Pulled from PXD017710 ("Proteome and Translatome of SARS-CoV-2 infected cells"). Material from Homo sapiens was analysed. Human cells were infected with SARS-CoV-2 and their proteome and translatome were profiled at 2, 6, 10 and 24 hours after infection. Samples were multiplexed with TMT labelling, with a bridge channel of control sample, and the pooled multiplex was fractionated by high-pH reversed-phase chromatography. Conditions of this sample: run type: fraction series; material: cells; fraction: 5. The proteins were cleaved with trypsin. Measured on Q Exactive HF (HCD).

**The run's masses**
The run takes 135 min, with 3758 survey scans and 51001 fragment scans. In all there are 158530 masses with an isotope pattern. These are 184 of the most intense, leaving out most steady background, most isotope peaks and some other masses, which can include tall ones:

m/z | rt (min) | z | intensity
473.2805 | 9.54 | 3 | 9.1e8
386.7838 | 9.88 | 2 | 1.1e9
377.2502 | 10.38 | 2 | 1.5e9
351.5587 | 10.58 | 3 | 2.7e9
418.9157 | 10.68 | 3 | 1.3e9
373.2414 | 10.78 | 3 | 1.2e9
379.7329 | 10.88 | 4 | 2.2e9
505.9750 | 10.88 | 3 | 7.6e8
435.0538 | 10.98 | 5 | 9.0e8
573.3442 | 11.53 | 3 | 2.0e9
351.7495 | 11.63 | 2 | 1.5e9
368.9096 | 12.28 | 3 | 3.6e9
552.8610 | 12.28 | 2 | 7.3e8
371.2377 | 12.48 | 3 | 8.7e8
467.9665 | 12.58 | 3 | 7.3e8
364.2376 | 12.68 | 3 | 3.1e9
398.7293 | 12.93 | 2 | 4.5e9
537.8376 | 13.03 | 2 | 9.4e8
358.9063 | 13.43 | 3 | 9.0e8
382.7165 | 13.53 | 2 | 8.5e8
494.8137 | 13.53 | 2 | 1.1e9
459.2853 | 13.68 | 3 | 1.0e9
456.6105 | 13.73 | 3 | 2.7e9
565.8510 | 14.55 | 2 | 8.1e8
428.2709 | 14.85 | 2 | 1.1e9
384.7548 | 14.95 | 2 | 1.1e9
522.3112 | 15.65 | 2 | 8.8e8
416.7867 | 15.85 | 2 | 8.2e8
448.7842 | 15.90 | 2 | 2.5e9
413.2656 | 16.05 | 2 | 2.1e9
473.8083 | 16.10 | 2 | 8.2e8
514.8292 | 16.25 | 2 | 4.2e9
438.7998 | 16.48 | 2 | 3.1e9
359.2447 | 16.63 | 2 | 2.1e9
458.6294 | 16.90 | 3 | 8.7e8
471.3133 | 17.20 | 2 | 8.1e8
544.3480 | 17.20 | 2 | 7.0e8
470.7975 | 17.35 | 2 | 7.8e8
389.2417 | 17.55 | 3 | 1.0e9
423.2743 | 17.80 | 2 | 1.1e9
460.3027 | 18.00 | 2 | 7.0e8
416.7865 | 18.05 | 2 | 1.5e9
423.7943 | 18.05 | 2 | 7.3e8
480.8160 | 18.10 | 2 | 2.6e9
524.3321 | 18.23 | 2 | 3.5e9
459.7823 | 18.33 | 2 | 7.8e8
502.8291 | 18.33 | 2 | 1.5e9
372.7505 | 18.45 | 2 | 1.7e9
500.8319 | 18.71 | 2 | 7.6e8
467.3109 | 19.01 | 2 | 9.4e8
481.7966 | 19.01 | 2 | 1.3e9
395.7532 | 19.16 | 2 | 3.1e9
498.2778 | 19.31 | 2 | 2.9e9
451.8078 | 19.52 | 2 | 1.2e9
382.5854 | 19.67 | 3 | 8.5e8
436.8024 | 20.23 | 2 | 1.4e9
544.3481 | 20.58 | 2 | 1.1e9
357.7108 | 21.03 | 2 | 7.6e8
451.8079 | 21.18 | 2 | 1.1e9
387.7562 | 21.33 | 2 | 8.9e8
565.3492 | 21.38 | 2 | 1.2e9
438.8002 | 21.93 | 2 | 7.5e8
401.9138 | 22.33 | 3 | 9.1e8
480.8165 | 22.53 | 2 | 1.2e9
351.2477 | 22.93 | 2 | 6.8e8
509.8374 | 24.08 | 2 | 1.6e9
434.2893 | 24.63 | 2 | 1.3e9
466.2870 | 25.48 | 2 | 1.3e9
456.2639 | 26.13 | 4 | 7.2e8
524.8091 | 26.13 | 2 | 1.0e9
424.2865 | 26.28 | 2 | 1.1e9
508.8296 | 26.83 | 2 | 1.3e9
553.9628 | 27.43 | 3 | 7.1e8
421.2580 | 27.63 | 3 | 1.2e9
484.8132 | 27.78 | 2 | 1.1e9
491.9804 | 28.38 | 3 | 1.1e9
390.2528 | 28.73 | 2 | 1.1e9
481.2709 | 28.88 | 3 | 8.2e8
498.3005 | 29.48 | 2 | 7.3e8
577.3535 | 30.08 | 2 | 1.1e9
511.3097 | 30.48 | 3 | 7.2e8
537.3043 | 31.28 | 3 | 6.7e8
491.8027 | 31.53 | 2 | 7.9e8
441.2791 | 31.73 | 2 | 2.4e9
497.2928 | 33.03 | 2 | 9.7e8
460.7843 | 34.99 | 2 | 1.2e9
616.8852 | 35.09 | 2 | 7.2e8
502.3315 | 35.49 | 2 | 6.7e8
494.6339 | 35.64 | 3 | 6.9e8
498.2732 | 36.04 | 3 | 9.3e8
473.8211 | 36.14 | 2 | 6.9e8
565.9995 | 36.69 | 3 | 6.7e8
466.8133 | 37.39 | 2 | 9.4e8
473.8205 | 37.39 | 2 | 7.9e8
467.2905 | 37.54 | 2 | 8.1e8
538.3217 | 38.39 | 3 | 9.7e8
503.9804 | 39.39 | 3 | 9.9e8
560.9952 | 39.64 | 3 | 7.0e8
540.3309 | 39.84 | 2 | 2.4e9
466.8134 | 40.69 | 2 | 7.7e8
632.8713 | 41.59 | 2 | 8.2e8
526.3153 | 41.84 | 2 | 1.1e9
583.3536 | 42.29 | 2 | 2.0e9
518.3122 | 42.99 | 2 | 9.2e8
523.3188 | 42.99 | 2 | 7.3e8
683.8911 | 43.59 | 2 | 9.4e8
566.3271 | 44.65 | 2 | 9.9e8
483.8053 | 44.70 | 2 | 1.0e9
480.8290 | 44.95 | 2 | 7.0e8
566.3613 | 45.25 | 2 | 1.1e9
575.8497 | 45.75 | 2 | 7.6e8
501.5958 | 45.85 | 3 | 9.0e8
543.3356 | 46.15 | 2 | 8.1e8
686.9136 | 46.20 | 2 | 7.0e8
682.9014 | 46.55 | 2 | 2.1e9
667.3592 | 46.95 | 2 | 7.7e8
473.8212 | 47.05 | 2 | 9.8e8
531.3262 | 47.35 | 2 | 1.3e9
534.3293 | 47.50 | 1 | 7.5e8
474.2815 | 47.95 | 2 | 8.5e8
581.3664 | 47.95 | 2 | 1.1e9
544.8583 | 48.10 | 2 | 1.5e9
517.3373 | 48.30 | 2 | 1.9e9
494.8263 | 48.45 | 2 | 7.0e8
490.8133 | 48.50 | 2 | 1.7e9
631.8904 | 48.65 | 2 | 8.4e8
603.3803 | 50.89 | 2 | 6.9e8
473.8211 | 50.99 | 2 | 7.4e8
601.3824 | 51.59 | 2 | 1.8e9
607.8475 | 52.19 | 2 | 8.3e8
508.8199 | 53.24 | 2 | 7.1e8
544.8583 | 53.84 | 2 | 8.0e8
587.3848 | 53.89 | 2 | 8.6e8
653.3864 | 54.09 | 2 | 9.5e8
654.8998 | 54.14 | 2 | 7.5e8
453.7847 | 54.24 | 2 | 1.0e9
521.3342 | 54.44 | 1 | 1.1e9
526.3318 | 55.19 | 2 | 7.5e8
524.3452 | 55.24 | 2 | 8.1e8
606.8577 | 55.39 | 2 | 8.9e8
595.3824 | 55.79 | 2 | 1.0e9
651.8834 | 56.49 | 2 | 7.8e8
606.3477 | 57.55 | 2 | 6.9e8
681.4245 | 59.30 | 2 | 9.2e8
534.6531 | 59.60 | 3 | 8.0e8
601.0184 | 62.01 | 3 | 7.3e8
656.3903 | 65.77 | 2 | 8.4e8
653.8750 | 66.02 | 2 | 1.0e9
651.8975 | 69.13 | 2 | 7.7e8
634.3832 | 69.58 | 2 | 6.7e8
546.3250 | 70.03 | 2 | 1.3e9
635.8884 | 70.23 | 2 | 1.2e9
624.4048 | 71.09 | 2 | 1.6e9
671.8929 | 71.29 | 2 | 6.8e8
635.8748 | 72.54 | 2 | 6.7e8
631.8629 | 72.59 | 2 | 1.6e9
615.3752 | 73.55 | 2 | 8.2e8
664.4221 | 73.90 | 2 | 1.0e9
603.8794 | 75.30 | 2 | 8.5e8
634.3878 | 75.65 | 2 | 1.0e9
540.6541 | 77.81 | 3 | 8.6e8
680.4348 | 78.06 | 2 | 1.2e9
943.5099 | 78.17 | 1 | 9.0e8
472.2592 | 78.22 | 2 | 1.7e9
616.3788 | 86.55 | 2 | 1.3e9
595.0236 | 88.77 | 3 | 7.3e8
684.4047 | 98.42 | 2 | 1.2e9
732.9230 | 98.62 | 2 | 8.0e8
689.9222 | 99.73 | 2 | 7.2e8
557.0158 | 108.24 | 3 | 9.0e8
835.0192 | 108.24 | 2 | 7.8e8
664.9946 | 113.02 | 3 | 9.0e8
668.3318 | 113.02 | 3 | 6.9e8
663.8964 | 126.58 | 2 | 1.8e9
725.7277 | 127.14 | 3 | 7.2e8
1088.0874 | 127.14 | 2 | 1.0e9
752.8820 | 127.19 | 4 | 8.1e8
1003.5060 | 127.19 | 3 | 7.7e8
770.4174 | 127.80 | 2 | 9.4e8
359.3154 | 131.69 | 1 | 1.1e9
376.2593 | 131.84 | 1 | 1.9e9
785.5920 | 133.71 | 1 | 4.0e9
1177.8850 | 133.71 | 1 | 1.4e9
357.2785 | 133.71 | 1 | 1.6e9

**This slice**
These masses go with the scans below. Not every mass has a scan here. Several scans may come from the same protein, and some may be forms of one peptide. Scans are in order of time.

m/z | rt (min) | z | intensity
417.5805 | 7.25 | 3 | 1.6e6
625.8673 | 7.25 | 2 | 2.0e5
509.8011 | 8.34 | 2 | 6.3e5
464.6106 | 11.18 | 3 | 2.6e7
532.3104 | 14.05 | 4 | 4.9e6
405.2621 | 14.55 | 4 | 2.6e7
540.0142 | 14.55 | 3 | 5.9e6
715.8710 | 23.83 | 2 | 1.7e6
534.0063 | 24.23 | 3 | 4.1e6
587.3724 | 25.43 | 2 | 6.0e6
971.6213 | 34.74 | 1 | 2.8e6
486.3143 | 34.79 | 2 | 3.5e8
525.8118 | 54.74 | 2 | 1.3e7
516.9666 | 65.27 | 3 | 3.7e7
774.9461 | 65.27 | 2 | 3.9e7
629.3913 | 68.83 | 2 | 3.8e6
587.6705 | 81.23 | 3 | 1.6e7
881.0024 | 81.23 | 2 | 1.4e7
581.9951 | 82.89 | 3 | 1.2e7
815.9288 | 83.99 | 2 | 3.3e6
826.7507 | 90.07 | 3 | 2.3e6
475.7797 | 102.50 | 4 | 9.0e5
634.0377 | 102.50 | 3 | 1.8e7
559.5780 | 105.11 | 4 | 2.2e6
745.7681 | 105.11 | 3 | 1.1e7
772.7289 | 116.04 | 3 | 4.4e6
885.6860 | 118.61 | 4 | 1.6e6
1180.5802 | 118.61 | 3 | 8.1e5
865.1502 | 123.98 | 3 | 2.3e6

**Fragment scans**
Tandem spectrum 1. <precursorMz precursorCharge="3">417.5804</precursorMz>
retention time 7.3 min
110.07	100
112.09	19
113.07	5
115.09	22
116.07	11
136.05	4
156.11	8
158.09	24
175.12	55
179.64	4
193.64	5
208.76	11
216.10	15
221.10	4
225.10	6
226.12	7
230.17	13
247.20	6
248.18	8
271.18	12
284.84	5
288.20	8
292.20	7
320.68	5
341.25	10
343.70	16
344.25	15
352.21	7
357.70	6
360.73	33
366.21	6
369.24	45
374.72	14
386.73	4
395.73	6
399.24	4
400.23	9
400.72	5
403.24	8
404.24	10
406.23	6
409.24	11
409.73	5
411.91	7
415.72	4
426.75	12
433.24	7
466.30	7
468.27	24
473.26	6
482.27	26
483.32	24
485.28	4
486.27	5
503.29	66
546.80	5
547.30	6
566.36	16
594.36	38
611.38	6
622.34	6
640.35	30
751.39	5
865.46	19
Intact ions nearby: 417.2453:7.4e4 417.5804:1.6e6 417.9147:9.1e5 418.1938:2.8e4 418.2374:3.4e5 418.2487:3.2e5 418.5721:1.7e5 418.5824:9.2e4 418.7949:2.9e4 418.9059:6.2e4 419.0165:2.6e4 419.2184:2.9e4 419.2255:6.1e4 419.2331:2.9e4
Fragment annotation:
110.07  immonium H
112.09  immonium R-NH3
158.09  y(1)-NH3
175.12  y(1)
193.64  b(1)++
216.10  int. SQ
225.10  int. HS
226.12  int. PQ
230.17  intact tag
271.18  y(2)-NH3
288.20  y(2)
320.68  y(5)++
366.21  b(4)-NH3++
374.72  b(4)++
399.24  y(3)-NH3
409.24  b(5)-H2O++
409.73  b(5)-NH3++
411.91  precursor-NH3+++
433.24  y(7)++
466.30  b(2)-NH3
473.26  b(6)-H2O++
482.27  b(6)++
483.32  b(2)
485.28  y(4)-H2O
486.27  y(4)-NH3
503.29  y(4)
594.36  b(3)-NH3
611.38  b(3)
622.34  y(5)-H2O
640.35  y(5)
751.39  y(6)-NH3
865.46  y(7)
Top candidate: (tmt)-RPQHSQLR
Assignment confidence: very strong
Alternatives: none
Source protein: Brefeldin A-inhibited guanine nucleotide-exchange protein 2 (ARFGEF2, Q9Y6D5)

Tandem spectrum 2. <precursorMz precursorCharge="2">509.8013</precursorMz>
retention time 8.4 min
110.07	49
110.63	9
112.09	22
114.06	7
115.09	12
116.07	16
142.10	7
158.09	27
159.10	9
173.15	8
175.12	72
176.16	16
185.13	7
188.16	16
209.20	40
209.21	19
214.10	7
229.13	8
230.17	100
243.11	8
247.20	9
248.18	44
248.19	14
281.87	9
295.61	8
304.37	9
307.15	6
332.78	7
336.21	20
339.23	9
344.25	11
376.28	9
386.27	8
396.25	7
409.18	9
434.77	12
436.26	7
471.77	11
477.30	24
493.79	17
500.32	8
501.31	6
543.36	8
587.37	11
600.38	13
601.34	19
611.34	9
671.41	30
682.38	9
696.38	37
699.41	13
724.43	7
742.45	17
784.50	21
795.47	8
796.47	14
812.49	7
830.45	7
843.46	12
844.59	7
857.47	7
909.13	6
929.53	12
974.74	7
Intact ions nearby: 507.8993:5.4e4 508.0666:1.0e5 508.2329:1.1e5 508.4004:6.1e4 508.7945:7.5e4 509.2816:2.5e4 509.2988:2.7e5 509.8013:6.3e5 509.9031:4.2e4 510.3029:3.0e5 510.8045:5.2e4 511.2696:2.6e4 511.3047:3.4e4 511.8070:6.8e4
Fragment annotation: none
Top candidate: unassigned

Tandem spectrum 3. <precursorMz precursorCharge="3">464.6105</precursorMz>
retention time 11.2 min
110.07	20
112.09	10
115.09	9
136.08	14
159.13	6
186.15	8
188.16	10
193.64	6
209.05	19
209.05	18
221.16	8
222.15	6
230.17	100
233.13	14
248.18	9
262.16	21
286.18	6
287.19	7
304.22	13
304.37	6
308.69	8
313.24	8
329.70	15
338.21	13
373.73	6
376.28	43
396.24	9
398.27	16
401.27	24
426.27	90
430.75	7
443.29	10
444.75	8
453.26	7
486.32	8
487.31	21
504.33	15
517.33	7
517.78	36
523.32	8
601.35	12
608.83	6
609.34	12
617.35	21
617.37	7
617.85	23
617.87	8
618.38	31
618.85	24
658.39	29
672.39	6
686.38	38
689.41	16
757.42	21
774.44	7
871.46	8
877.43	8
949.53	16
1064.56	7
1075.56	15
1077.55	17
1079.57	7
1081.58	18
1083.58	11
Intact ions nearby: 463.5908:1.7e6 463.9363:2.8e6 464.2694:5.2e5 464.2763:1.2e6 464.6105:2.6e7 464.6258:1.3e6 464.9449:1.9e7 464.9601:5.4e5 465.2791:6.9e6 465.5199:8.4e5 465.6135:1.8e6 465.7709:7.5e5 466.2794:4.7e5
Fragment annotation:
112.09  immonium R-NH3
136.08  immonium Y
222.15  b(2)++
230.17  intact tag
262.16  b(3)-NH3++
287.19  b(1)
376.28  y(1)
426.27  b(2)-NH3
443.29  b(2)
444.75  b(6)++
486.32  y(2)-H2O
487.31  y(2)-NH3
504.33  y(2)
523.32  b(3)-NH3
601.35  y(3)-NH3
618.38  y(3)
672.39  y(4)-NH3
686.38  b(4)-NH3
689.41  y(4)
757.42  b(5)-NH3
774.44  b(5)
871.46  b(6)-NH3
949.53  y(6)
Top candidate: (tmt)-GRPYANQK(tmt)
Assignment confidence: very strong
Alternatives: none
Source protein: Brefeldin A-inhibited guanine nucleotide-exchange protein 2 (ARFGEF2, Q9Y6D5)

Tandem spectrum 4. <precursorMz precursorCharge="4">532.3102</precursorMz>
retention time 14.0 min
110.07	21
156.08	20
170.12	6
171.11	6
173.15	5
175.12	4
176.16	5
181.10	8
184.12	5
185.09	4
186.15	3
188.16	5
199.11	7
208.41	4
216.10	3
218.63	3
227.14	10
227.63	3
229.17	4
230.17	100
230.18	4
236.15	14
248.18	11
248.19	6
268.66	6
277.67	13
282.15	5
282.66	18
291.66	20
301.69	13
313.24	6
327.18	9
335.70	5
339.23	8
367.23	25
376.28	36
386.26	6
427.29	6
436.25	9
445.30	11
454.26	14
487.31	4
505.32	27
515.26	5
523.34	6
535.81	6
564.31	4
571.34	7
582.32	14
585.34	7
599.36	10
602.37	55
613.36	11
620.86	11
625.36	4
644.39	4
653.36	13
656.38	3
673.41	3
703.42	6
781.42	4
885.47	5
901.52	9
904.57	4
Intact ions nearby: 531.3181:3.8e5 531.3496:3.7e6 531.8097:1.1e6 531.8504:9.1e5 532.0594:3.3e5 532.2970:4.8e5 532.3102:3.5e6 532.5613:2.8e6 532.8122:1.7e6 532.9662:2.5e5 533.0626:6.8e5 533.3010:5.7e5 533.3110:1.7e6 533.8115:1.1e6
Fragment annotation:
110.07  immonium H
171.11  int. PT-CO
181.10  int. PT-H2O
184.12  b(1)++
199.11  int. PT
216.10  int. SQ
218.63  b(2)-H2O++
227.63  b(2)++
230.17  intact tag
282.66  b(3)-H2O++
291.66  b(3)++
301.69  y(3)++
327.18  b(4)++
339.23  a(1)
367.23  b(1)
376.28  y(1)
427.29  int. SK(tmt)-H2O
436.25  b(2)-H2O
445.30  int. SK(tmt)
454.26  b(2)
487.31  y(2)-H2O
505.32  y(2)
564.31  b(3)-H2O
582.32  b(3)
585.34  y(3)-NH3
602.37  y(3)
613.36  b(7)++
625.36  a(4)
644.39  int. AQSK(tmt)
653.36  b(4)
673.41  y(8)++
703.42  y(4)
781.42  b(5)
901.52  y(6)
Top candidate: (tmt)-HSQAQSK(tmt)PTTPEK(tmt)
Assignment confidence: very strong
Alternatives: none
Source protein: Brefeldin A-inhibited guanine nucleotide-exchange protein 2 (ARFGEF2, Q9Y6D5)

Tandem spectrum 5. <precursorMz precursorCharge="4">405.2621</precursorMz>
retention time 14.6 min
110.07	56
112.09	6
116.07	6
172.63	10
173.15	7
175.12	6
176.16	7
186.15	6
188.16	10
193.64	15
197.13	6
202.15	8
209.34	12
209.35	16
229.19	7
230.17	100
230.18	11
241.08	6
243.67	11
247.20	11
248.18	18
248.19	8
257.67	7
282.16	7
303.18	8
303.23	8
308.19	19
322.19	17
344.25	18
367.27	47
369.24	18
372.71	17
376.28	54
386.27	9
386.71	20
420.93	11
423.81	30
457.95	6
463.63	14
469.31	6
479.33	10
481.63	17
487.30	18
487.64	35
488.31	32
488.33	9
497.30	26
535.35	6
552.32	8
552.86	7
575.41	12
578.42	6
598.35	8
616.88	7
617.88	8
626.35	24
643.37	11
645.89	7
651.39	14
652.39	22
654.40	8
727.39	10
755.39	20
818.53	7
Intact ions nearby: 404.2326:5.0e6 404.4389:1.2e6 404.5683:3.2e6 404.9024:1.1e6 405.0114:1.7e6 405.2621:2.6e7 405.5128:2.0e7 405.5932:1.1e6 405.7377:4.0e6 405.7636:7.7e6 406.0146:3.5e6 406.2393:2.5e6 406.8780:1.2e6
Fragment annotation:
112.09  immonium R-NH3
193.64  b(1)++
230.17  intact tag
257.67  b(2)++
322.19  b(3)++
367.27  y(2)++
376.28  y(1)
386.27  b(1)
386.71  b(4)++
423.81  y(3)++
479.33  y(4)-H2O++
488.33  y(4)++
497.30  b(2)-NH3
552.86  y(5)++
616.88  y(6)++
626.35  b(3)-NH3
643.37  b(3)
755.39  b(4)-NH3
Top candidate: (tmt)-RQEEIK(tmt)K(tmt)
Assignment confidence: very strong
Alternatives: none
Source protein: Eukaryotic translation initiation factor 3 subunit J (EIF3J, O75822)

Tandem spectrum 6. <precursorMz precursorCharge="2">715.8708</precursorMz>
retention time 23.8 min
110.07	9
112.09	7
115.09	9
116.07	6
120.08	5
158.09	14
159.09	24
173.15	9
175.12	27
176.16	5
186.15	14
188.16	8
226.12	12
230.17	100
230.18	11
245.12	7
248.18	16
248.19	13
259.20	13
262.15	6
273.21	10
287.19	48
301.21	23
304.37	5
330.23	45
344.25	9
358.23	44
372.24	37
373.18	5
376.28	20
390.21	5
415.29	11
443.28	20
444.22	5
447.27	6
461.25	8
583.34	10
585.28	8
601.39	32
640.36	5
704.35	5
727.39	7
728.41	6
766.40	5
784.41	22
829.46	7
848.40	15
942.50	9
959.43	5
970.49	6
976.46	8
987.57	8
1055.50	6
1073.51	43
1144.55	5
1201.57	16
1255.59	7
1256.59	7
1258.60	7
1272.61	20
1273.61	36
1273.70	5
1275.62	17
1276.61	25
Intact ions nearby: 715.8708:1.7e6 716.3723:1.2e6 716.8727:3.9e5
Fragment annotation:
112.09  immonium R-NH3
158.09  y(1)-NH3
159.09  immonium W
175.12  y(1)
226.12  int. PQ
230.17  intact tag
245.12  y(2)-NH3
259.20  a(1)
262.15  y(2)
287.19  b(1)
330.23  a(2)
358.23  b(2)
373.18  y(4)-NH3
390.21  y(4)
444.22  y(5)-NH3
461.25  y(5)
583.34  b(4)
640.36  b(5)
704.35  y(7)
727.39  b(6)
766.40  b(7)-H2O
784.41  b(7)
848.40  y(9)
942.50  a(8)
959.43  y(10)-NH3
970.49  b(8)
976.46  y(10)
1055.50  y(11)-H2O
1073.51  y(11)
1144.55  y(12)
Top candidate: (tmt)-GAPQGSGWAGASR
Assignment confidence: very strong
Alternatives: none
Source protein: Calpain-15 (CAPN15, O75808)

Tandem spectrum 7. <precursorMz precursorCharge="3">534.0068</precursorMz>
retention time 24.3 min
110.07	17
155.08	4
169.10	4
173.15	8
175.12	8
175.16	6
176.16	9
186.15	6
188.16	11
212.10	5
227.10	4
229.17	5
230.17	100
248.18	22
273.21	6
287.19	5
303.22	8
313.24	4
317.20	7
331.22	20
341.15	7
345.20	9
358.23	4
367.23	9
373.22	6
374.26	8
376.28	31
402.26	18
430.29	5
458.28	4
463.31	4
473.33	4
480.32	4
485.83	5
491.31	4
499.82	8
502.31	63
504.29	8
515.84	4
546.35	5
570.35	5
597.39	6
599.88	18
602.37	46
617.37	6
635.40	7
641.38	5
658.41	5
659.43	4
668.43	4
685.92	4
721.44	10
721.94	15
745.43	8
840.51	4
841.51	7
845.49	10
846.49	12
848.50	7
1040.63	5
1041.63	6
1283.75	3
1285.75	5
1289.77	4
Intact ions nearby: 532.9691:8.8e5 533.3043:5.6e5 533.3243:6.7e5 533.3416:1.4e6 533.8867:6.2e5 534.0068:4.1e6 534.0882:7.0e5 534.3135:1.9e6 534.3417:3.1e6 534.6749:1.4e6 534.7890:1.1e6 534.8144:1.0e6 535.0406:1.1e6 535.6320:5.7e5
Fragment annotation:
230.17  intact tag
303.22  a(1)
331.22  b(1)
374.26  a(2)
376.28  y(1)
402.26  b(2)
480.32  y(4)++
491.31  b(6)-NH3++
499.82  b(6)++
515.84  y(5)++
570.35  b(4)
597.39  int. PAAK(tmt)
599.88  y(7)++
602.37  y(3)
635.40  y(8)++
641.38  b(5)
Top candidate: (tmt)-TAPAAK(tmt)PEK(tmt)
Assignment confidence: very strong
Alternatives: none
Source protein: Tuberin (TSC2, P49815)

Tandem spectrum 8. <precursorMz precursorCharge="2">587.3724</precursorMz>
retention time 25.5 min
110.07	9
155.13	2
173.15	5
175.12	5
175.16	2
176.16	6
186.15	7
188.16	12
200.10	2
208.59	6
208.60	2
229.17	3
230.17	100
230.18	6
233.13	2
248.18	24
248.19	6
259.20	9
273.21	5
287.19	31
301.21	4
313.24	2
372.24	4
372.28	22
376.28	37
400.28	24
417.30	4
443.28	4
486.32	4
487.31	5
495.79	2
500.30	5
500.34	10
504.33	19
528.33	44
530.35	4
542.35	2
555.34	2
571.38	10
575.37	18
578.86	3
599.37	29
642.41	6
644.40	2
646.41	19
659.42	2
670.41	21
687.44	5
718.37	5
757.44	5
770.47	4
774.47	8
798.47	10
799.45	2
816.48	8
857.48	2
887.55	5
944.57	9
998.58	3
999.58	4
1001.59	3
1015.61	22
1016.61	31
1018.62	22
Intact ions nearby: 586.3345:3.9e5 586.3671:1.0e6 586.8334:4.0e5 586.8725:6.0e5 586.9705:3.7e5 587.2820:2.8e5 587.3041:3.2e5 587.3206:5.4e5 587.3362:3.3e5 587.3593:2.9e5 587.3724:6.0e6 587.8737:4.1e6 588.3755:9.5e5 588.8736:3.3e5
Fragment annotation:
200.10  int. QA
230.17  intact tag
259.20  a(1)
287.19  b(1)
372.28  a(2)
376.28  y(1)
400.28  b(2)
486.32  y(2)-H2O
487.31  y(2)-NH3
500.34  a(3)
504.33  y(2)
528.33  b(3)
571.38  a(4)
575.37  y(3)
578.86  precursor-NH3++
599.37  b(4)
642.41  a(5)
646.41  y(4)
670.41  b(5)
757.44  y(5)-NH3
770.47  a(6)
774.47  y(5)
798.47  b(6)
887.55  y(6)
Top candidate: (tmt)-GLQAAQK(tmt)
Assignment confidence: very strong
Alternatives: none
Source protein: Kinesin-like protein KIF21A (KIF21A, Q7Z4S6)

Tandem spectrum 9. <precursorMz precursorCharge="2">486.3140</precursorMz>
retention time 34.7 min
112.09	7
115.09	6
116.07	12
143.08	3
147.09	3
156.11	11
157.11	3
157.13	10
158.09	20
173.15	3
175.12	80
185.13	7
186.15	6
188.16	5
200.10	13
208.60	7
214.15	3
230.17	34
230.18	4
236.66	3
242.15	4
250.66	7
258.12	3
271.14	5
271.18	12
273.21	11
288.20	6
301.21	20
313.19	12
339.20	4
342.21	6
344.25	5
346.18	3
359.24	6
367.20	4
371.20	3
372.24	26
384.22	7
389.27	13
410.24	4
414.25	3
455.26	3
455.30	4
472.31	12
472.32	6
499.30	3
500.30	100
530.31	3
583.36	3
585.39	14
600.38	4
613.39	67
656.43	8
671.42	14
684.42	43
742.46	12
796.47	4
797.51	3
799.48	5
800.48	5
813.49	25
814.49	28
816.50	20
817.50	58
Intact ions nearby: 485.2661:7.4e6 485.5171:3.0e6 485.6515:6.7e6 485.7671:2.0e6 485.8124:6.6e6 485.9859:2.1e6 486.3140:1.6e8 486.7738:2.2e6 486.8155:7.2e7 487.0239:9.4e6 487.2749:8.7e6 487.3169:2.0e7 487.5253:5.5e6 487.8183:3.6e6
Fragment annotation:
112.09  immonium R-NH3
157.11  y(1)-H2O
157.13  int. LA-CO
158.09  y(1)-NH3
175.12  y(1)
185.13  int. LA
200.10  int. AQ
214.15  int. QL-CO
230.17  intact tag
242.15  int. QL
271.18  y(2)-NH3
273.21  a(1)
288.20  y(2)
301.21  b(1)
313.19  int. AQL
342.21  y(3)-NH3
344.25  a(2)
359.24  y(3)
372.24  b(2)
384.22  int. AQLA
455.30  y(4)-NH3
472.31  a(3)
472.32  y(4)
500.30  b(3)
583.36  y(5)-NH3
585.39  a(4)
600.38  y(5)
613.39  b(4)
656.43  a(5)
671.42  y(6)
684.42  b(5)
797.51  b(6)
Top candidate: (tmt)-AAQLAIR
Assignment confidence: very strong
Alternatives: none
Source protein: Large ribosomal subunit protein eL32 (RPL32, P62910)

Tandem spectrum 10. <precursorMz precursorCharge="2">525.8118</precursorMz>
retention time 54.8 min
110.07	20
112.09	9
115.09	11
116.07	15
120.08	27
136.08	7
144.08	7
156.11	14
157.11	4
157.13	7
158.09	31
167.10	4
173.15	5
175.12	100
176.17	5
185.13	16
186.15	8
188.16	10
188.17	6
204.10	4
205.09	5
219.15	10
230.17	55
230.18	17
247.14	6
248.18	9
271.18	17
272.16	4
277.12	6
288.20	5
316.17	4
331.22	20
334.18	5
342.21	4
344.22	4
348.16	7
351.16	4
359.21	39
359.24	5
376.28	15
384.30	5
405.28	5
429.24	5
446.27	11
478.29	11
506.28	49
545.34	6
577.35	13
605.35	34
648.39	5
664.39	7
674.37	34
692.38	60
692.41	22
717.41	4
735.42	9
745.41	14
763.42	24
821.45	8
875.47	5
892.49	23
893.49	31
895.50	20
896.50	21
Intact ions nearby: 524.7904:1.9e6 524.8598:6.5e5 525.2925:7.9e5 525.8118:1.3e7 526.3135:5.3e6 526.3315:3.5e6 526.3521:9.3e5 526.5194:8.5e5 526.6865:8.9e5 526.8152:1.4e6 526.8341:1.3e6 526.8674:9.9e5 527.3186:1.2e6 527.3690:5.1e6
Fragment annotation:
112.09  immonium R-NH3
120.08  immonium F
157.11  y(1)-H2O
157.13  int. AL-CO
158.09  y(1)-NH3
175.12  y(1)
185.13  int. AL
219.15  int. FV-CO
230.17  intact tag
247.14  int. FV
271.18  y(2)-NH3
272.16  int. SAL
288.20  y(2)
316.17  int. FVS-H2O
331.22  a(1)
334.18  int. FVS
342.21  y(3)-NH3
359.21  b(1)
359.24  y(3)
429.24  y(4)-NH3
446.27  y(4)
478.29  a(2)
506.28  b(2)
545.34  y(5)
577.35  a(3)
605.35  b(3)
664.39  a(4)
674.37  b(4)-H2O
692.38  b(4)
692.41  y(6)
735.42  a(5)
745.41  b(5)-H2O
763.42  b(5)
Top candidate: (tmt)-EFVSALR
Assignment confidence: very strong
Alternatives: none
Source protein: Brefeldin A-inhibited guanine nucleotide-exchange protein 2 (ARFGEF2, Q9Y6D5)

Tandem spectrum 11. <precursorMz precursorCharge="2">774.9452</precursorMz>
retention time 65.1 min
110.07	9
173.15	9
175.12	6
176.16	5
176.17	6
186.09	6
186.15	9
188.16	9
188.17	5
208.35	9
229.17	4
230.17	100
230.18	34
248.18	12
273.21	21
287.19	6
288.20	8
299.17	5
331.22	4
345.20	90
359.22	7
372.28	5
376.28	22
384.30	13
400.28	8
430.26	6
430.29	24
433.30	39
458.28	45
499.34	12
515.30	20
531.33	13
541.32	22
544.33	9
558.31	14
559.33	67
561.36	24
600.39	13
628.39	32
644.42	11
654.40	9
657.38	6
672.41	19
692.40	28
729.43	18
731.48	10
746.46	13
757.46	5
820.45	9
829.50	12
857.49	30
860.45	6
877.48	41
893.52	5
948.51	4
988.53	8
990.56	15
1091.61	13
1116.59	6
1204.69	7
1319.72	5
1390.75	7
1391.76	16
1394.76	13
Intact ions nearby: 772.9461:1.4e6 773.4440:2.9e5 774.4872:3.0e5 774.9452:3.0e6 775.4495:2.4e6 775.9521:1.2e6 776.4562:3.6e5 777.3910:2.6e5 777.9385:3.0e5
Fragment annotation:
186.09  int. GQ
230.17  intact tag
299.17  int. IGQ
345.20  b(1)
376.28  y(1)
430.29  a(2)
433.30  y(2)
458.28  b(2)
531.33  a(3)
541.32  b(3)-H2O
544.33  y(3)-NH3
559.33  b(3)
561.36  y(3)
644.42  a(4)
654.40  b(4)-H2O
672.41  b(4)
692.40  y(4)
729.43  b(5)
820.45  y(5)
829.50  a(6)
857.49  b(6)
860.45  y(6)-NH3
877.48  y(6)
988.53  b(7)
990.56  y(7)
1091.61  y(8)
1116.59  b(8)
1204.69  y(9)
Top candidate: (tmt)-DLTIGQMQGK(tmt)
Assignment confidence: very strong
Alternatives: none
Source protein: Protein phosphatase methylesterase 1 (PPME1, Q9Y570)

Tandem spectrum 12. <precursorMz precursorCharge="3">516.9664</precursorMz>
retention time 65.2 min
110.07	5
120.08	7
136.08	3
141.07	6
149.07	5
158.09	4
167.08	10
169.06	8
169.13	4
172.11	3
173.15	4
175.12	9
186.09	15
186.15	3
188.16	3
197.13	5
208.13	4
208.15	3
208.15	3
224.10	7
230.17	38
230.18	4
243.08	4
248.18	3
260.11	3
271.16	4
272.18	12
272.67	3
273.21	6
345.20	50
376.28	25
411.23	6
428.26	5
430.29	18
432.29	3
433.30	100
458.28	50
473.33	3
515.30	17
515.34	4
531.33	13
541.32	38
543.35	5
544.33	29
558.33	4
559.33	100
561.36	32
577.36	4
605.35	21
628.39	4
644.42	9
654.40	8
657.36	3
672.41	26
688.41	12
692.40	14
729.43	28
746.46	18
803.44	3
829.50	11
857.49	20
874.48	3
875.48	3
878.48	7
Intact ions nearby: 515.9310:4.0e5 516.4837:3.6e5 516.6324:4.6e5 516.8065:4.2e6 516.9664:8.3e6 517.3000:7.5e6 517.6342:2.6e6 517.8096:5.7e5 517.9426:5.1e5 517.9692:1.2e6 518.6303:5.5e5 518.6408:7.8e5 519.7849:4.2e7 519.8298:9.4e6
Same neutral mass as scan 11, at another charge and at about the same time. Recurring here: scan 11's b(3), b(4), b(5), b(6), y(1), y(2), y(3) and y(4).
Fragment annotation:
158.09  int. GQ-CO
186.09  int. GQ
230.17  intact tag
260.11  int. QM
272.67  y(3)-NH3++
345.20  b(1)
376.28  y(1)
430.29  a(2)
433.30  y(2)
458.28  b(2)
531.33  a(3)
541.32  b(3)-H2O
543.35  y(3)-H2O
544.33  y(3)-NH3
559.33  b(3)
561.36  y(3)
644.42  a(4)
654.40  b(4)-H2O
672.41  b(4)
692.40  y(4)
729.43  b(5)
829.50  a(6)
857.49  b(6)
Top candidate: (tmt)-DLTIGQMQGK(tmt)
Assignment confidence: very strong
Alternatives: none
Source protein: Protein phosphatase methylesterase 1 (PPME1, Q9Y570)

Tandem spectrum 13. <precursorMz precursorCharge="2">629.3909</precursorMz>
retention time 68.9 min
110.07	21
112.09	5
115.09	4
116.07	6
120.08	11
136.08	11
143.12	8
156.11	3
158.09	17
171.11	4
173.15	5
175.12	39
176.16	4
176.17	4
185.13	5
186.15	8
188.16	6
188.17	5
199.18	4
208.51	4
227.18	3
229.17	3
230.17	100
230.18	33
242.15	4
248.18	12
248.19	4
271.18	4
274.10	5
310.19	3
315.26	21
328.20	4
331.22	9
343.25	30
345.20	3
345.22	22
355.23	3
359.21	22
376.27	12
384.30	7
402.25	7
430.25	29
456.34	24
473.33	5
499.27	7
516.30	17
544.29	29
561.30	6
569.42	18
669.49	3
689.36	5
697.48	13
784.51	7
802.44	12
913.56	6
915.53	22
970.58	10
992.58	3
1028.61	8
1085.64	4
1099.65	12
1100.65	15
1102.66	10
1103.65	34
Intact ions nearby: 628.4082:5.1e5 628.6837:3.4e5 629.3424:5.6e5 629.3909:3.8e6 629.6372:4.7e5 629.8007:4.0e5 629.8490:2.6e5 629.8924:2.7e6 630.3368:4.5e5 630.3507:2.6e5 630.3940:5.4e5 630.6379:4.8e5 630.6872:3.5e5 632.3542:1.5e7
Fragment annotation:
112.09  immonium R-NH3
158.09  y(1)-NH3
175.12  y(1)
230.17  intact tag
271.18  y(2)-NH3
274.10  int. SEG
315.26  a(1)
328.20  y(3)-NH3
343.25  b(1)
345.22  y(3)
355.23  int. ILQ
456.34  b(2)
561.30  y(5)
569.42  b(3)
669.49  a(4)
689.36  y(6)
697.48  b(4)
784.51  b(5)
802.44  y(7)
913.56  b(6)
915.53  y(8)
970.58  b(7)
Top candidate: (tmt)-IILQSEGLR
Assignment confidence: very strong
Alternatives: none
Source protein: Cell cycle checkpoint protein RAD1 (RAD1, O60671)

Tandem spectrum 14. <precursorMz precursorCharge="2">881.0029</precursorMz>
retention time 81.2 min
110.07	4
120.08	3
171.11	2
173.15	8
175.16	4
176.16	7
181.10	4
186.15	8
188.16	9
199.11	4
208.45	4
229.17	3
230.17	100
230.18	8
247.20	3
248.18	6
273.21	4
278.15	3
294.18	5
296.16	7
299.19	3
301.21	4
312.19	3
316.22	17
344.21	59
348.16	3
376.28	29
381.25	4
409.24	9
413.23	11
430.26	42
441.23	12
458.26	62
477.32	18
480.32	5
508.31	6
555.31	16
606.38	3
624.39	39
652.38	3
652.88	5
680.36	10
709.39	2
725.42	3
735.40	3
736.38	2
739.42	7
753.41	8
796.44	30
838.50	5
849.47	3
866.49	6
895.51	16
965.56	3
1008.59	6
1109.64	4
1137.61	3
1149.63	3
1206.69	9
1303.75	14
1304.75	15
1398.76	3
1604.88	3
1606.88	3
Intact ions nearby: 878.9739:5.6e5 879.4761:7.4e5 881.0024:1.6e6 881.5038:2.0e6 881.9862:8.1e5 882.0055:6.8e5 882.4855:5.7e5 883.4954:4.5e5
Fragment annotation:
120.08  immonium F
171.11  int. PT-CO
181.10  int. PT-H2O
199.11  int. PT
230.17  intact tag
278.15  int. PPT-H2O
294.18  int. PTL-H2O
296.16  int. PPT
312.19  int. PTL
316.22  a(1)
344.21  b(1)
376.28  y(1)
409.24  int. PPTL
430.26  a(2)
441.23  b(2)-NH3
458.26  b(2)
477.32  y(2)
508.31  int. PPTLV
555.31  b(3)
606.38  y(3)-H2O
624.39  y(3)
652.38  y(10)++
725.42  a(5)
735.40  b(5)-H2O
736.38  b(5)-NH3
739.42  y(4)
753.41  b(5)
796.44  y(5)
838.50  a(6)
849.47  b(6)-NH3
866.49  b(6)
895.51  y(6)
965.56  b(7)
1008.59  y(7)
1109.64  y(8)
1137.61  b(9)
1206.69  y(9)
1303.75  y(10)
1304.75  y(10) isotope
Top candidate: (tmt)-NNPPTLVGDFTK(tmt)
Assignment confidence: very strong
Alternatives: none
Source protein: Serine/threonine-protein kinase 26 (STK26, Q9P289)

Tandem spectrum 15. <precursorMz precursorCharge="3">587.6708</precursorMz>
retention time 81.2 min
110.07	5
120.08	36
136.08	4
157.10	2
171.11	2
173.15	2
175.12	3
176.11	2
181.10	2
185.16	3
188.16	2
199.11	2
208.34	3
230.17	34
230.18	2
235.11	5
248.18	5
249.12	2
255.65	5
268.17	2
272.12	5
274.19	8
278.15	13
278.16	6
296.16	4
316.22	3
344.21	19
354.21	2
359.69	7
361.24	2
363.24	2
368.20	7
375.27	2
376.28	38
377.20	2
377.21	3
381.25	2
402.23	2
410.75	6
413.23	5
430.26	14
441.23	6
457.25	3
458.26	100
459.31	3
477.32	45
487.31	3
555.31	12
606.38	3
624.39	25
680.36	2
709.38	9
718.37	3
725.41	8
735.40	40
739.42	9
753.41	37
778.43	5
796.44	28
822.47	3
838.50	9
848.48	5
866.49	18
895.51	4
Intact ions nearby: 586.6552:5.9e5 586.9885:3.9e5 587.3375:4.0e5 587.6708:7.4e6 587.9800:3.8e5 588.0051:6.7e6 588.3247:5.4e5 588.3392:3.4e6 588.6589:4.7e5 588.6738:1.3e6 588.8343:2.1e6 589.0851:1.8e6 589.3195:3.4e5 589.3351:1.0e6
Same neutral mass as scan 14, at another charge and at about the same time. The peaks in common include that scan's b(5), b(6), y(1), y(2), y(3), y(4), y(5) and y(6).
Fragment annotation:
120.08  immonium F
157.10  int. VG
171.11  int. PT-CO
181.10  int. PT-H2O
199.11  int. PT
230.17  intact tag
249.12  int. FT
272.12  int. VGD
278.15  int. PPT-H2O
296.16  int. PPT
316.22  a(1)
344.21  b(1)
376.28  y(1)
430.26  a(2)
441.23  b(2)-NH3
458.26  b(2)
459.31  y(2)-H2O
477.32  y(2)
555.31  b(3)
606.38  y(3)-H2O
624.39  y(3)
725.41  a(5)
735.40  b(5)-H2O
739.42  y(4)
753.41  b(5)
778.43  y(5)-H2O
796.44  y(5)
838.50  a(6)
848.48  b(6)-H2O
866.49  b(6)
895.51  y(6)
Top candidate: (tmt)-NNPPTLVGDFTK(tmt)
Assignment confidence: very strong
Alternatives: none
Source protein: Serine/threonine-protein kinase 26 (STK26, Q9P289)

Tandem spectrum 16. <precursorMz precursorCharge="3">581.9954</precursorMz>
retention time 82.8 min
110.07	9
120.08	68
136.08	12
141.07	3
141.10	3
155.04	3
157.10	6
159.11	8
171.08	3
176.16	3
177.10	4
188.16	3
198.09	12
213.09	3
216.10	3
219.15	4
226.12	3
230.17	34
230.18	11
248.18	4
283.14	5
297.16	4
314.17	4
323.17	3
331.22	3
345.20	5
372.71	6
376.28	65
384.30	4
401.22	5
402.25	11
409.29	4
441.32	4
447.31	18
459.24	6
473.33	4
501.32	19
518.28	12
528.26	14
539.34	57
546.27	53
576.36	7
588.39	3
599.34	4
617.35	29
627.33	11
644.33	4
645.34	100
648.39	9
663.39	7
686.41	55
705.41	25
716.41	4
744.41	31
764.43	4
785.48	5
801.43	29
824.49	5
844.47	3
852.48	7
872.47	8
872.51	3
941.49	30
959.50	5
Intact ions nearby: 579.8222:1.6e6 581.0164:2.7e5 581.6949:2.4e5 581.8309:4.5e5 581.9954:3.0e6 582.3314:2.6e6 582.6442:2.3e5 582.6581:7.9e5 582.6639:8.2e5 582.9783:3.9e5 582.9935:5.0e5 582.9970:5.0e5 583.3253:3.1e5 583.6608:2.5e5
Fragment annotation:
120.08  immonium F
136.08  immonium Y
157.10  int. VG
198.09  int. GAS-H2O
216.10  int. GAS
230.17  intact tag
345.20  b(1)
376.28  y(1)
459.24  b(3)
518.28  a(4)
528.26  b(4)-H2O
539.34  y(2)
546.27  b(4)
617.35  a(5)
627.33  b(5)-H2O
645.34  b(5)
686.41  y(3)
716.41  a(6)
744.41  b(6)
785.48  y(4)
801.43  b(7)
844.47  a(8)
872.47  b(8)
872.51  y(5)
941.49  b(9)-H2O
959.50  b(9)
Top candidate: (tmt)-DGGSVVGASVFYK(tmt)
Assignment confidence: very strong
Alternatives: none
Source protein: C-Jun-amino-terminal kinase-interacting protein 4 (SPAG9, O60271)

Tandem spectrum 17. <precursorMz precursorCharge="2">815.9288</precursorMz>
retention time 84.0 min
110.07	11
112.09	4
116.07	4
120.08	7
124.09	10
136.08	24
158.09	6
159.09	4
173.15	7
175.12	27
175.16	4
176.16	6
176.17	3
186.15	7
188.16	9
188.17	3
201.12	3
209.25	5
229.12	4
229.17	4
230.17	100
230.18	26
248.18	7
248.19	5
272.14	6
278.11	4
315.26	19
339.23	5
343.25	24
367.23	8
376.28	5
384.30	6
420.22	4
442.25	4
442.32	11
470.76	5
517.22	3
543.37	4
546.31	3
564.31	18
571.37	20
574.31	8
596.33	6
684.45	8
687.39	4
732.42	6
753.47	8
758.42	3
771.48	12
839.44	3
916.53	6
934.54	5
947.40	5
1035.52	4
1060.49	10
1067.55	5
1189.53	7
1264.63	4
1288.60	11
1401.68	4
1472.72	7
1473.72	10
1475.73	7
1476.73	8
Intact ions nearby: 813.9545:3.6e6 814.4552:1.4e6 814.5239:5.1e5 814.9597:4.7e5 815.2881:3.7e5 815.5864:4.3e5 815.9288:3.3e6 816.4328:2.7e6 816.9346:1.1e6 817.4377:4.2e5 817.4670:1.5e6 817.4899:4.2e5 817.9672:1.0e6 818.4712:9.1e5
Fragment annotation:
112.09  immonium R-NH3
136.08  immonium Y
158.09  y(1)-NH3
175.12  y(1)
230.17  intact tag
272.14  y(2)-NH3
315.26  a(1)
343.25  b(1)
442.32  b(2)
517.22  y(4)-NH3
543.37  a(3)
571.37  b(3)
684.45  b(4)
753.47  b(5)-H2O
771.48  b(5)
916.53  b(6)-H2O
934.54  b(6)
947.40  y(7)
1060.49  y(8)
1189.53  y(9)
1288.60  y(10)
Top candidate: (tmt)-IVEISYYNMNR
Assignment confidence: very strong
Alternatives: none
Source protein: Brefeldin A-inhibited guanine nucleotide-exchange protein 2 (ARFGEF2, Q9Y6D5)

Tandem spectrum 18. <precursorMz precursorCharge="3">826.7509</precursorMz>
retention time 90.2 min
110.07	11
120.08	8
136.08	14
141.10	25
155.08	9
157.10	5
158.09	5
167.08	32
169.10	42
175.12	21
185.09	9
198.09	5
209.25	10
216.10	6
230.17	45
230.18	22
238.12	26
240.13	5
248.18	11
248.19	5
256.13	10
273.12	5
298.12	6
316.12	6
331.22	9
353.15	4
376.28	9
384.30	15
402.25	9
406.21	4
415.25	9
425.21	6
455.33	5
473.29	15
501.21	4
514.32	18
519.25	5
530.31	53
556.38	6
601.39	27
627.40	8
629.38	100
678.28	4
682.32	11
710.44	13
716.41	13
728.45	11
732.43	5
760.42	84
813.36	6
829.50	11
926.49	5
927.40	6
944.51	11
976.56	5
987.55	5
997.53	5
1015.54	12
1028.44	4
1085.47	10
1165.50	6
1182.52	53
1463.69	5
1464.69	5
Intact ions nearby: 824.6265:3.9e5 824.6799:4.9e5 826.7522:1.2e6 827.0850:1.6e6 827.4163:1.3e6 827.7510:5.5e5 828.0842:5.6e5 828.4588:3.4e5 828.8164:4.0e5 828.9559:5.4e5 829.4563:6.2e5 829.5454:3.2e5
Fragment annotation:
136.08  immonium Y
141.10  int. AP-CO
155.08  int. PG
157.10  int. GV
158.09  y(1)-NH3
167.08  int. PS-H2O
169.10  int. AP
175.12  y(1)
185.09  int. PS
198.09  int. TN-H2O
216.10  int. TN
230.17  intact tag
238.12  int. PSA-H2O
240.13  int. APA
256.13  int. PSA
273.12  int. GTN
331.22  b(1)
402.25  b(2)
473.29  b(3)
501.21  int. PGTNM
519.25  y(4)
530.31  b(4)
601.39  a(5)
629.38  b(5)
682.32  y(5)
732.43  a(6)
760.42  b(6)
813.36  y(6)
926.49  b(8)-H2O
927.40  y(7)
944.51  b(8)
987.55  a(9)
997.53  b(9)-H2O
1015.54  b(9)
1028.44  y(8)
1085.47  y(9)
1165.50  y(10)-NH3
1182.52  y(10)
1463.69  y(13)
1464.69  y(13) isotope
Top candidate: (tmt)-TAAGVMPSAPAIPGTNMYNTER
Assignment confidence: very strong
Alternatives: none
Source protein: Cadherin-related family member 2 (CDHR2, Q9BYE9)

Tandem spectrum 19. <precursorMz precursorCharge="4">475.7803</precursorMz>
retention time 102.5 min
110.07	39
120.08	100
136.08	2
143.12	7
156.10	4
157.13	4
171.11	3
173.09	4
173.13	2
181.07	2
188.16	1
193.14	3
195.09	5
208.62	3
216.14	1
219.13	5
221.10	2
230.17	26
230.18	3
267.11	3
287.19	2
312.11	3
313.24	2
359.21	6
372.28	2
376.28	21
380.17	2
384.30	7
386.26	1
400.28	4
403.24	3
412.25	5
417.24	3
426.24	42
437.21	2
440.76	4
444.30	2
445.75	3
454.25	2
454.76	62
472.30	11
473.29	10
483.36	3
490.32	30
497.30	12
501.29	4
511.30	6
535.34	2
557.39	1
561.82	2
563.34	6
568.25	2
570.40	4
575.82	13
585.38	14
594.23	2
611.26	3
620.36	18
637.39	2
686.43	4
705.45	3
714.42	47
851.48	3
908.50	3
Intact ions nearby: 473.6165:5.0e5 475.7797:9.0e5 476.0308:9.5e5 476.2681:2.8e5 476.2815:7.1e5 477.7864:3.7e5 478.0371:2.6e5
Fragment annotation:
110.07  immonium H
120.08  immonium F
143.12  int. GI-CO
171.11  int. GI
195.09  int. HG
230.17  intact tag
267.11  int. EH
359.21  b(1)
376.28  y(1)
417.24  b(5)-H2O++
426.24  b(5)++
437.21  int. IEHG
444.30  a(2)
445.75  b(6)-H2O++
454.76  b(6)++
472.30  b(2)
473.29  y(2)-NH3
490.32  y(2)
511.30  b(7)++
557.39  a(3)
575.82  b(8)++
585.38  b(3)
620.36  y(3)-NH3
637.39  y(3)
686.43  a(4)
714.42  b(4)
851.48  b(5)
908.50  b(6)
Top candidate: (tmt)-EIIEHGIELFNK(tmt)
Assignment confidence: very strong
Alternatives: none
Source protein: Brefeldin A-inhibited guanine nucleotide-exchange protein 2 (ARFGEF2, Q9Y6D5)

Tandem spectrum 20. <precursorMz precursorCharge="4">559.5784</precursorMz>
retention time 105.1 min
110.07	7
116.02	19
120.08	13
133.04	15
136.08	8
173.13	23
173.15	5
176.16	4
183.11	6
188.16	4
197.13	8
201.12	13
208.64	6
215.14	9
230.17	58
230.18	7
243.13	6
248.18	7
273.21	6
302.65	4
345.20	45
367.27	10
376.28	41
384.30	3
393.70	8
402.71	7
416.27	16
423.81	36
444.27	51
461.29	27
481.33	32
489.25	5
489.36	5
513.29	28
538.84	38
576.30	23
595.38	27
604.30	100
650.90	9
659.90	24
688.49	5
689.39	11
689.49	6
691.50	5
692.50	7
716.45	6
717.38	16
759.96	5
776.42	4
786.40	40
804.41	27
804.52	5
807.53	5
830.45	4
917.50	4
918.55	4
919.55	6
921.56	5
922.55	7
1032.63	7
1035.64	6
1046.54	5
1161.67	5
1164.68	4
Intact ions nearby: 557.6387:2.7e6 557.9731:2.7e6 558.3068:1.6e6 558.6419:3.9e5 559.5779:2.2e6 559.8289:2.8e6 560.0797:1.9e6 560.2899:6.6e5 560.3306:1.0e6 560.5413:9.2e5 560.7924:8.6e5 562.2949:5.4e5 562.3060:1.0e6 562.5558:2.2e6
Fragment annotation:
133.04  immonium C(cam)
173.13  int. IS-CO
183.11  int. IS-H2O
201.12  int. IS
215.14  int. LE-CO
230.17  intact tag
243.13  int. LE
345.20  b(1)
367.27  y(2)++
376.28  y(1)
416.27  a(2)
423.81  y(3)++
444.27  b(2)
481.33  y(4)++
538.84  y(5)++
576.30  a(3)
595.38  y(6)++
604.30  b(3)
650.90  y(7)-H2O++
659.90  y(7)++
689.39  a(4)
716.45  y(8)++
717.38  b(4)
759.96  y(9)++
776.42  a(5)
786.40  b(5)-H2O
804.41  b(5)
917.50  b(6)
1046.54  b(7)
Top candidate: (tmt)-DVC(cam)ISLEIDDLK(tmt)K(tmt)
Assignment confidence: very strong
Alternatives: none
Source protein: Eukaryotic translation initiation factor 3 subunit J (EIF3J, O75822)

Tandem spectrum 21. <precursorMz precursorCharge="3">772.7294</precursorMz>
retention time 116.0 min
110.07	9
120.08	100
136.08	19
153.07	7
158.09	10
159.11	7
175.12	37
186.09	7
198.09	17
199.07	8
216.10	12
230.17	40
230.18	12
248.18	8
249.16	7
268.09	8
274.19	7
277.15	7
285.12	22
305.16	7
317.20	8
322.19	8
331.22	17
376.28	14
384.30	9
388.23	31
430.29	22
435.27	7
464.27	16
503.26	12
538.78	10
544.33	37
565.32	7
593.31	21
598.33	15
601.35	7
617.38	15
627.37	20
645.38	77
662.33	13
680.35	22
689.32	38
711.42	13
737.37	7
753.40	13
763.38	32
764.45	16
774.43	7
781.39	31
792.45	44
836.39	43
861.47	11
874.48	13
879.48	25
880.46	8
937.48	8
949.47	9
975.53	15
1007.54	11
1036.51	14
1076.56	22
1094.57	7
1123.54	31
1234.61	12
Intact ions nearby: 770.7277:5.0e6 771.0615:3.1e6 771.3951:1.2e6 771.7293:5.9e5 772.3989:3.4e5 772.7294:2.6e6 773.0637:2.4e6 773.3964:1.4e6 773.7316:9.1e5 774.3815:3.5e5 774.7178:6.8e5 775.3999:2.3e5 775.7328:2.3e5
Fragment annotation:
120.08  immonium F
158.09  y(1)-NH3
175.12  y(1)
198.09  int. NT-H2O
216.10  int. NT
230.17  intact tag
274.19  y(2)
331.22  b(1)
388.23  y(3)
430.29  b(2)
503.26  y(4)
544.33  b(3)
617.38  a(4)
627.37  b(4)-H2O
645.38  b(4)
689.32  y(6)
764.45  a(5)
774.43  b(5)-H2O
792.45  b(5)
836.39  y(7)
861.47  b(6)-H2O
879.48  b(6)
949.47  y(8)
1007.54  b(7)
1036.51  y(9)
1076.56  b(8)-H2O
1094.57  b(8)
1123.54  y(10)
Top candidate: (tmt)-TVNTFSQSVSSLFGEDNVR
Assignment confidence: very strong
Alternatives: none
Source protein: BRI3-binding protein (BRI3BP, Q8WY22)

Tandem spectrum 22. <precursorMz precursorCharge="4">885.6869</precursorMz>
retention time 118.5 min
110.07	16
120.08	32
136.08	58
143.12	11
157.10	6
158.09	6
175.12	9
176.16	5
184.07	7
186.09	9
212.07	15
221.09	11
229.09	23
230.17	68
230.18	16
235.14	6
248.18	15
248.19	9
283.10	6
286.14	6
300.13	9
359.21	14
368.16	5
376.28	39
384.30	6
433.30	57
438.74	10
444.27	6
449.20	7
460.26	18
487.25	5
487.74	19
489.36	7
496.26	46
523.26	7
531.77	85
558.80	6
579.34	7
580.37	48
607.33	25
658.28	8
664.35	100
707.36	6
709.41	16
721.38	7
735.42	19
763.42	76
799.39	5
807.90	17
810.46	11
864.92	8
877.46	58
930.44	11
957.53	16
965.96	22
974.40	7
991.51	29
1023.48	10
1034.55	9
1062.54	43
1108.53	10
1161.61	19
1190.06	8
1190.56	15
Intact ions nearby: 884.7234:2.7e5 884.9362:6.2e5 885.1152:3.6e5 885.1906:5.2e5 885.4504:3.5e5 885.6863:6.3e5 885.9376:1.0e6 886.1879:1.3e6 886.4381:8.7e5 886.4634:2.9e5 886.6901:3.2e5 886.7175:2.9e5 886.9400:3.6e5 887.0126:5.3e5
Fragment annotation:
120.08  immonium F
136.08  immonium Y
157.10  int. GV
158.09  int. NA-CO
186.09  int. NA
221.09  int. YG
229.09  int. NN
230.17  intact tag
286.14  int. GID
300.13  int. NNA
359.21  b(1)
376.28  y(1)
433.30  y(2)
449.20  int. YGID
460.26  b(2)
579.34  a(3)
580.37  y(3)
607.33  b(3)
658.28  int. PSSRDD
664.35  b(4)
709.41  y(4)
735.42  a(5)
763.42  b(5)
799.39  y(12)-NH3++
807.90  y(12)++
810.46  y(5)
864.92  y(13)++
877.46  b(6)
930.44  y(14)++
957.53  y(6)
965.96  y(15)++
991.51  b(7)
1023.48  y(16)++
1034.55  a(8)
1062.54  b(8)
1108.53  y(18)++
1161.61  b(9)
1190.06  y(19)++
1190.56  y(19)++ isotope
Top candidate: (tmt)-ETFGVNNAVYGIDAMNPSSRDDFTEFGK(tmt)
Assignment confidence: very strong
Alternatives: none
Source protein: Eukaryotic translation initiation factor 3 subunit J (EIF3J, O75822)

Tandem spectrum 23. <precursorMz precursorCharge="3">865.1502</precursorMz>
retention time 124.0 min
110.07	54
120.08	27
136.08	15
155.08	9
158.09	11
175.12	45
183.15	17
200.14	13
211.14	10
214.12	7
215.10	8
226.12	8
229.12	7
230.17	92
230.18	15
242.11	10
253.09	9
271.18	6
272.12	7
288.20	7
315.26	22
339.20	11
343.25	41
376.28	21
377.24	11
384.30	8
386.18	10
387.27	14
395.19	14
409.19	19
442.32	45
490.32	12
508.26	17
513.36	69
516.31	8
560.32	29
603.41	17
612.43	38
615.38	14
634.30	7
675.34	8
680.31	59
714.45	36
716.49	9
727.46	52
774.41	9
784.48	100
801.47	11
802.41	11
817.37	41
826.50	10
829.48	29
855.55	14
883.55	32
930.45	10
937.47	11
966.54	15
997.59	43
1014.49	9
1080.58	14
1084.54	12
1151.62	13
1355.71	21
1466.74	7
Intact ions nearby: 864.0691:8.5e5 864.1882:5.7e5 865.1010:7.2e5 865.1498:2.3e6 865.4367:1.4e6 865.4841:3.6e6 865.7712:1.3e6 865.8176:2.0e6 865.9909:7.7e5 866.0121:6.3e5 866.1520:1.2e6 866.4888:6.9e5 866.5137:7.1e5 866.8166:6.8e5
Fragment annotation:
110.07  immonium H
120.08  immonium F
158.09  y(1)-NH3
175.12  y(1)
214.12  int. VN
215.10  int. VD
229.12  int. VE
230.17  intact tag
253.09  int. HD
271.18  y(2)-NH3
272.12  int. VDG
288.20  y(2)
315.26  a(1)
343.25  b(1)
387.27  y(3)
442.32  b(2)
513.36  b(3)
516.31  y(4)
612.43  b(4)
615.38  y(5)
714.45  y(6)
727.46  b(5)
784.48  b(6)
829.48  y(7)
855.55  a(7)
883.55  b(7)
966.54  y(8)
997.59  b(8)
1080.58  y(9)
1151.62  y(10)
1355.71  y(12)
1466.74  y(13)-NH3
Top candidate: (tmt)-IVAVDGVNIQGFANHDVVEVLR
Assignment confidence: very strong
Alternatives: none
Source protein: InaD-like protein (PATJ, Q8NI35)

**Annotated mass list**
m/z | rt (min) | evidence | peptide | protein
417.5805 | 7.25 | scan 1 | (tmt)-RPQHSQLR | ARFGEF2
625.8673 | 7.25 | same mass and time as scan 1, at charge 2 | (tmt)-RPQHSQLR | ARFGEF2
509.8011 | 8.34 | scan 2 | unknown | -
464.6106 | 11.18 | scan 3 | (tmt)-GRPYANQK(tmt) | ARFGEF2
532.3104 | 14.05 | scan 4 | (tmt)-HSQAQSK(tmt)PTTPEK(tmt) | ARFGEF2
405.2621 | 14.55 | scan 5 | (tmt)-RQEEIK(tmt)K(tmt) | EIF3J
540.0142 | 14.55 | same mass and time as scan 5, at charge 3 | (tmt)-RQEEIK(tmt)K(tmt) | EIF3J
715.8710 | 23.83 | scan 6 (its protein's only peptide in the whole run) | (tmt)-GAPQGSGWAGASR | CAPN15 (rests on one peptide)
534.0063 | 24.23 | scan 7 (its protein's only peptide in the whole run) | (tmt)-TAPAAK(tmt)PEK(tmt) | TSC2 (rests on one peptide)
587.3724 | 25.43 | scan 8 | (tmt)-GLQAAQK(tmt) | KIF21A
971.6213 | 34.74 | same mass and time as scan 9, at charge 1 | (tmt)-AAQLAIR | RPL32
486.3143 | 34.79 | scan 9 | (tmt)-AAQLAIR | RPL32
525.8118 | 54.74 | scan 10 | (tmt)-EFVSALR | ARFGEF2
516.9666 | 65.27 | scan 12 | (tmt)-DLTIGQMQGK(tmt) | PPME1
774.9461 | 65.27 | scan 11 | (tmt)-DLTIGQMQGK(tmt) | PPME1
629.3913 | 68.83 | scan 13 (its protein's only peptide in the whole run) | (tmt)-IILQSEGLR | RAD1 (rests on one peptide)
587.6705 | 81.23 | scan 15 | (tmt)-NNPPTLVGDFTK(tmt) | STK26
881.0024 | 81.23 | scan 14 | (tmt)-NNPPTLVGDFTK(tmt) | STK26
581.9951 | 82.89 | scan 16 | (tmt)-DGGSVVGASVFYK(tmt) | SPAG9
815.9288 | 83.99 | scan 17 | (tmt)-IVEISYYNMNR | ARFGEF2
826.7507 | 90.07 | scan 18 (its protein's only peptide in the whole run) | (tmt)-TAAGVMPSAPAIPGTNMYNTER | CDHR2 (rests on one peptide)
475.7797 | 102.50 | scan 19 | (tmt)-EIIEHGIELFNK(tmt) | ARFGEF2
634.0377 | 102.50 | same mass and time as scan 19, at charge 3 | (tmt)-EIIEHGIELFNK(tmt) | ARFGEF2
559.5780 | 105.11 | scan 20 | (tmt)-DVC(cam)ISLEIDDLK(tmt)K(tmt) | EIF3J
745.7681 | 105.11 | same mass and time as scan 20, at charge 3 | (tmt)-DVC(cam)ISLEIDDLK(tmt)K(tmt) | EIF3J
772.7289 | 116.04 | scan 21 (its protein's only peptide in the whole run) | (tmt)-TVNTFSQSVSSLFGEDNVR | BRI3BP (rests on one peptide)
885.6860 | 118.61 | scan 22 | (tmt)-ETFGVNNAVYGIDAMNPSSRDDFTEFGK(tmt) | EIF3J
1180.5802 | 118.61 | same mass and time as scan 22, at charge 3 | (tmt)-ETFGVNNAVYGIDAMNPSSRDDFTEFGK(tmt) | EIF3J
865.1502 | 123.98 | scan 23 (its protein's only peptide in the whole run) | (tmt)-IVAVDGVNIQGFANHDVVEVLR | PATJ (rests on one peptide)

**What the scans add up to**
- Scans 1, 3, 4, 10, 17 and 19: 6 peptides of Brefeldin A-inhibited guanine nucleotide-exchange protein 2 (ARFGEF2, Q9Y6D5). These scans cover residues 26-33, 235-247, 645-656, 721-727, 1116-1126 and 1537-1544 of its 1785 residues.
- Scans 5, 20 and 22: 3 peptides of Eukaryotic translation initiation factor 3 subunit J (EIF3J, O75822). These scans cover residues 91-97, 134-161 and 186-198 of its 258 residues.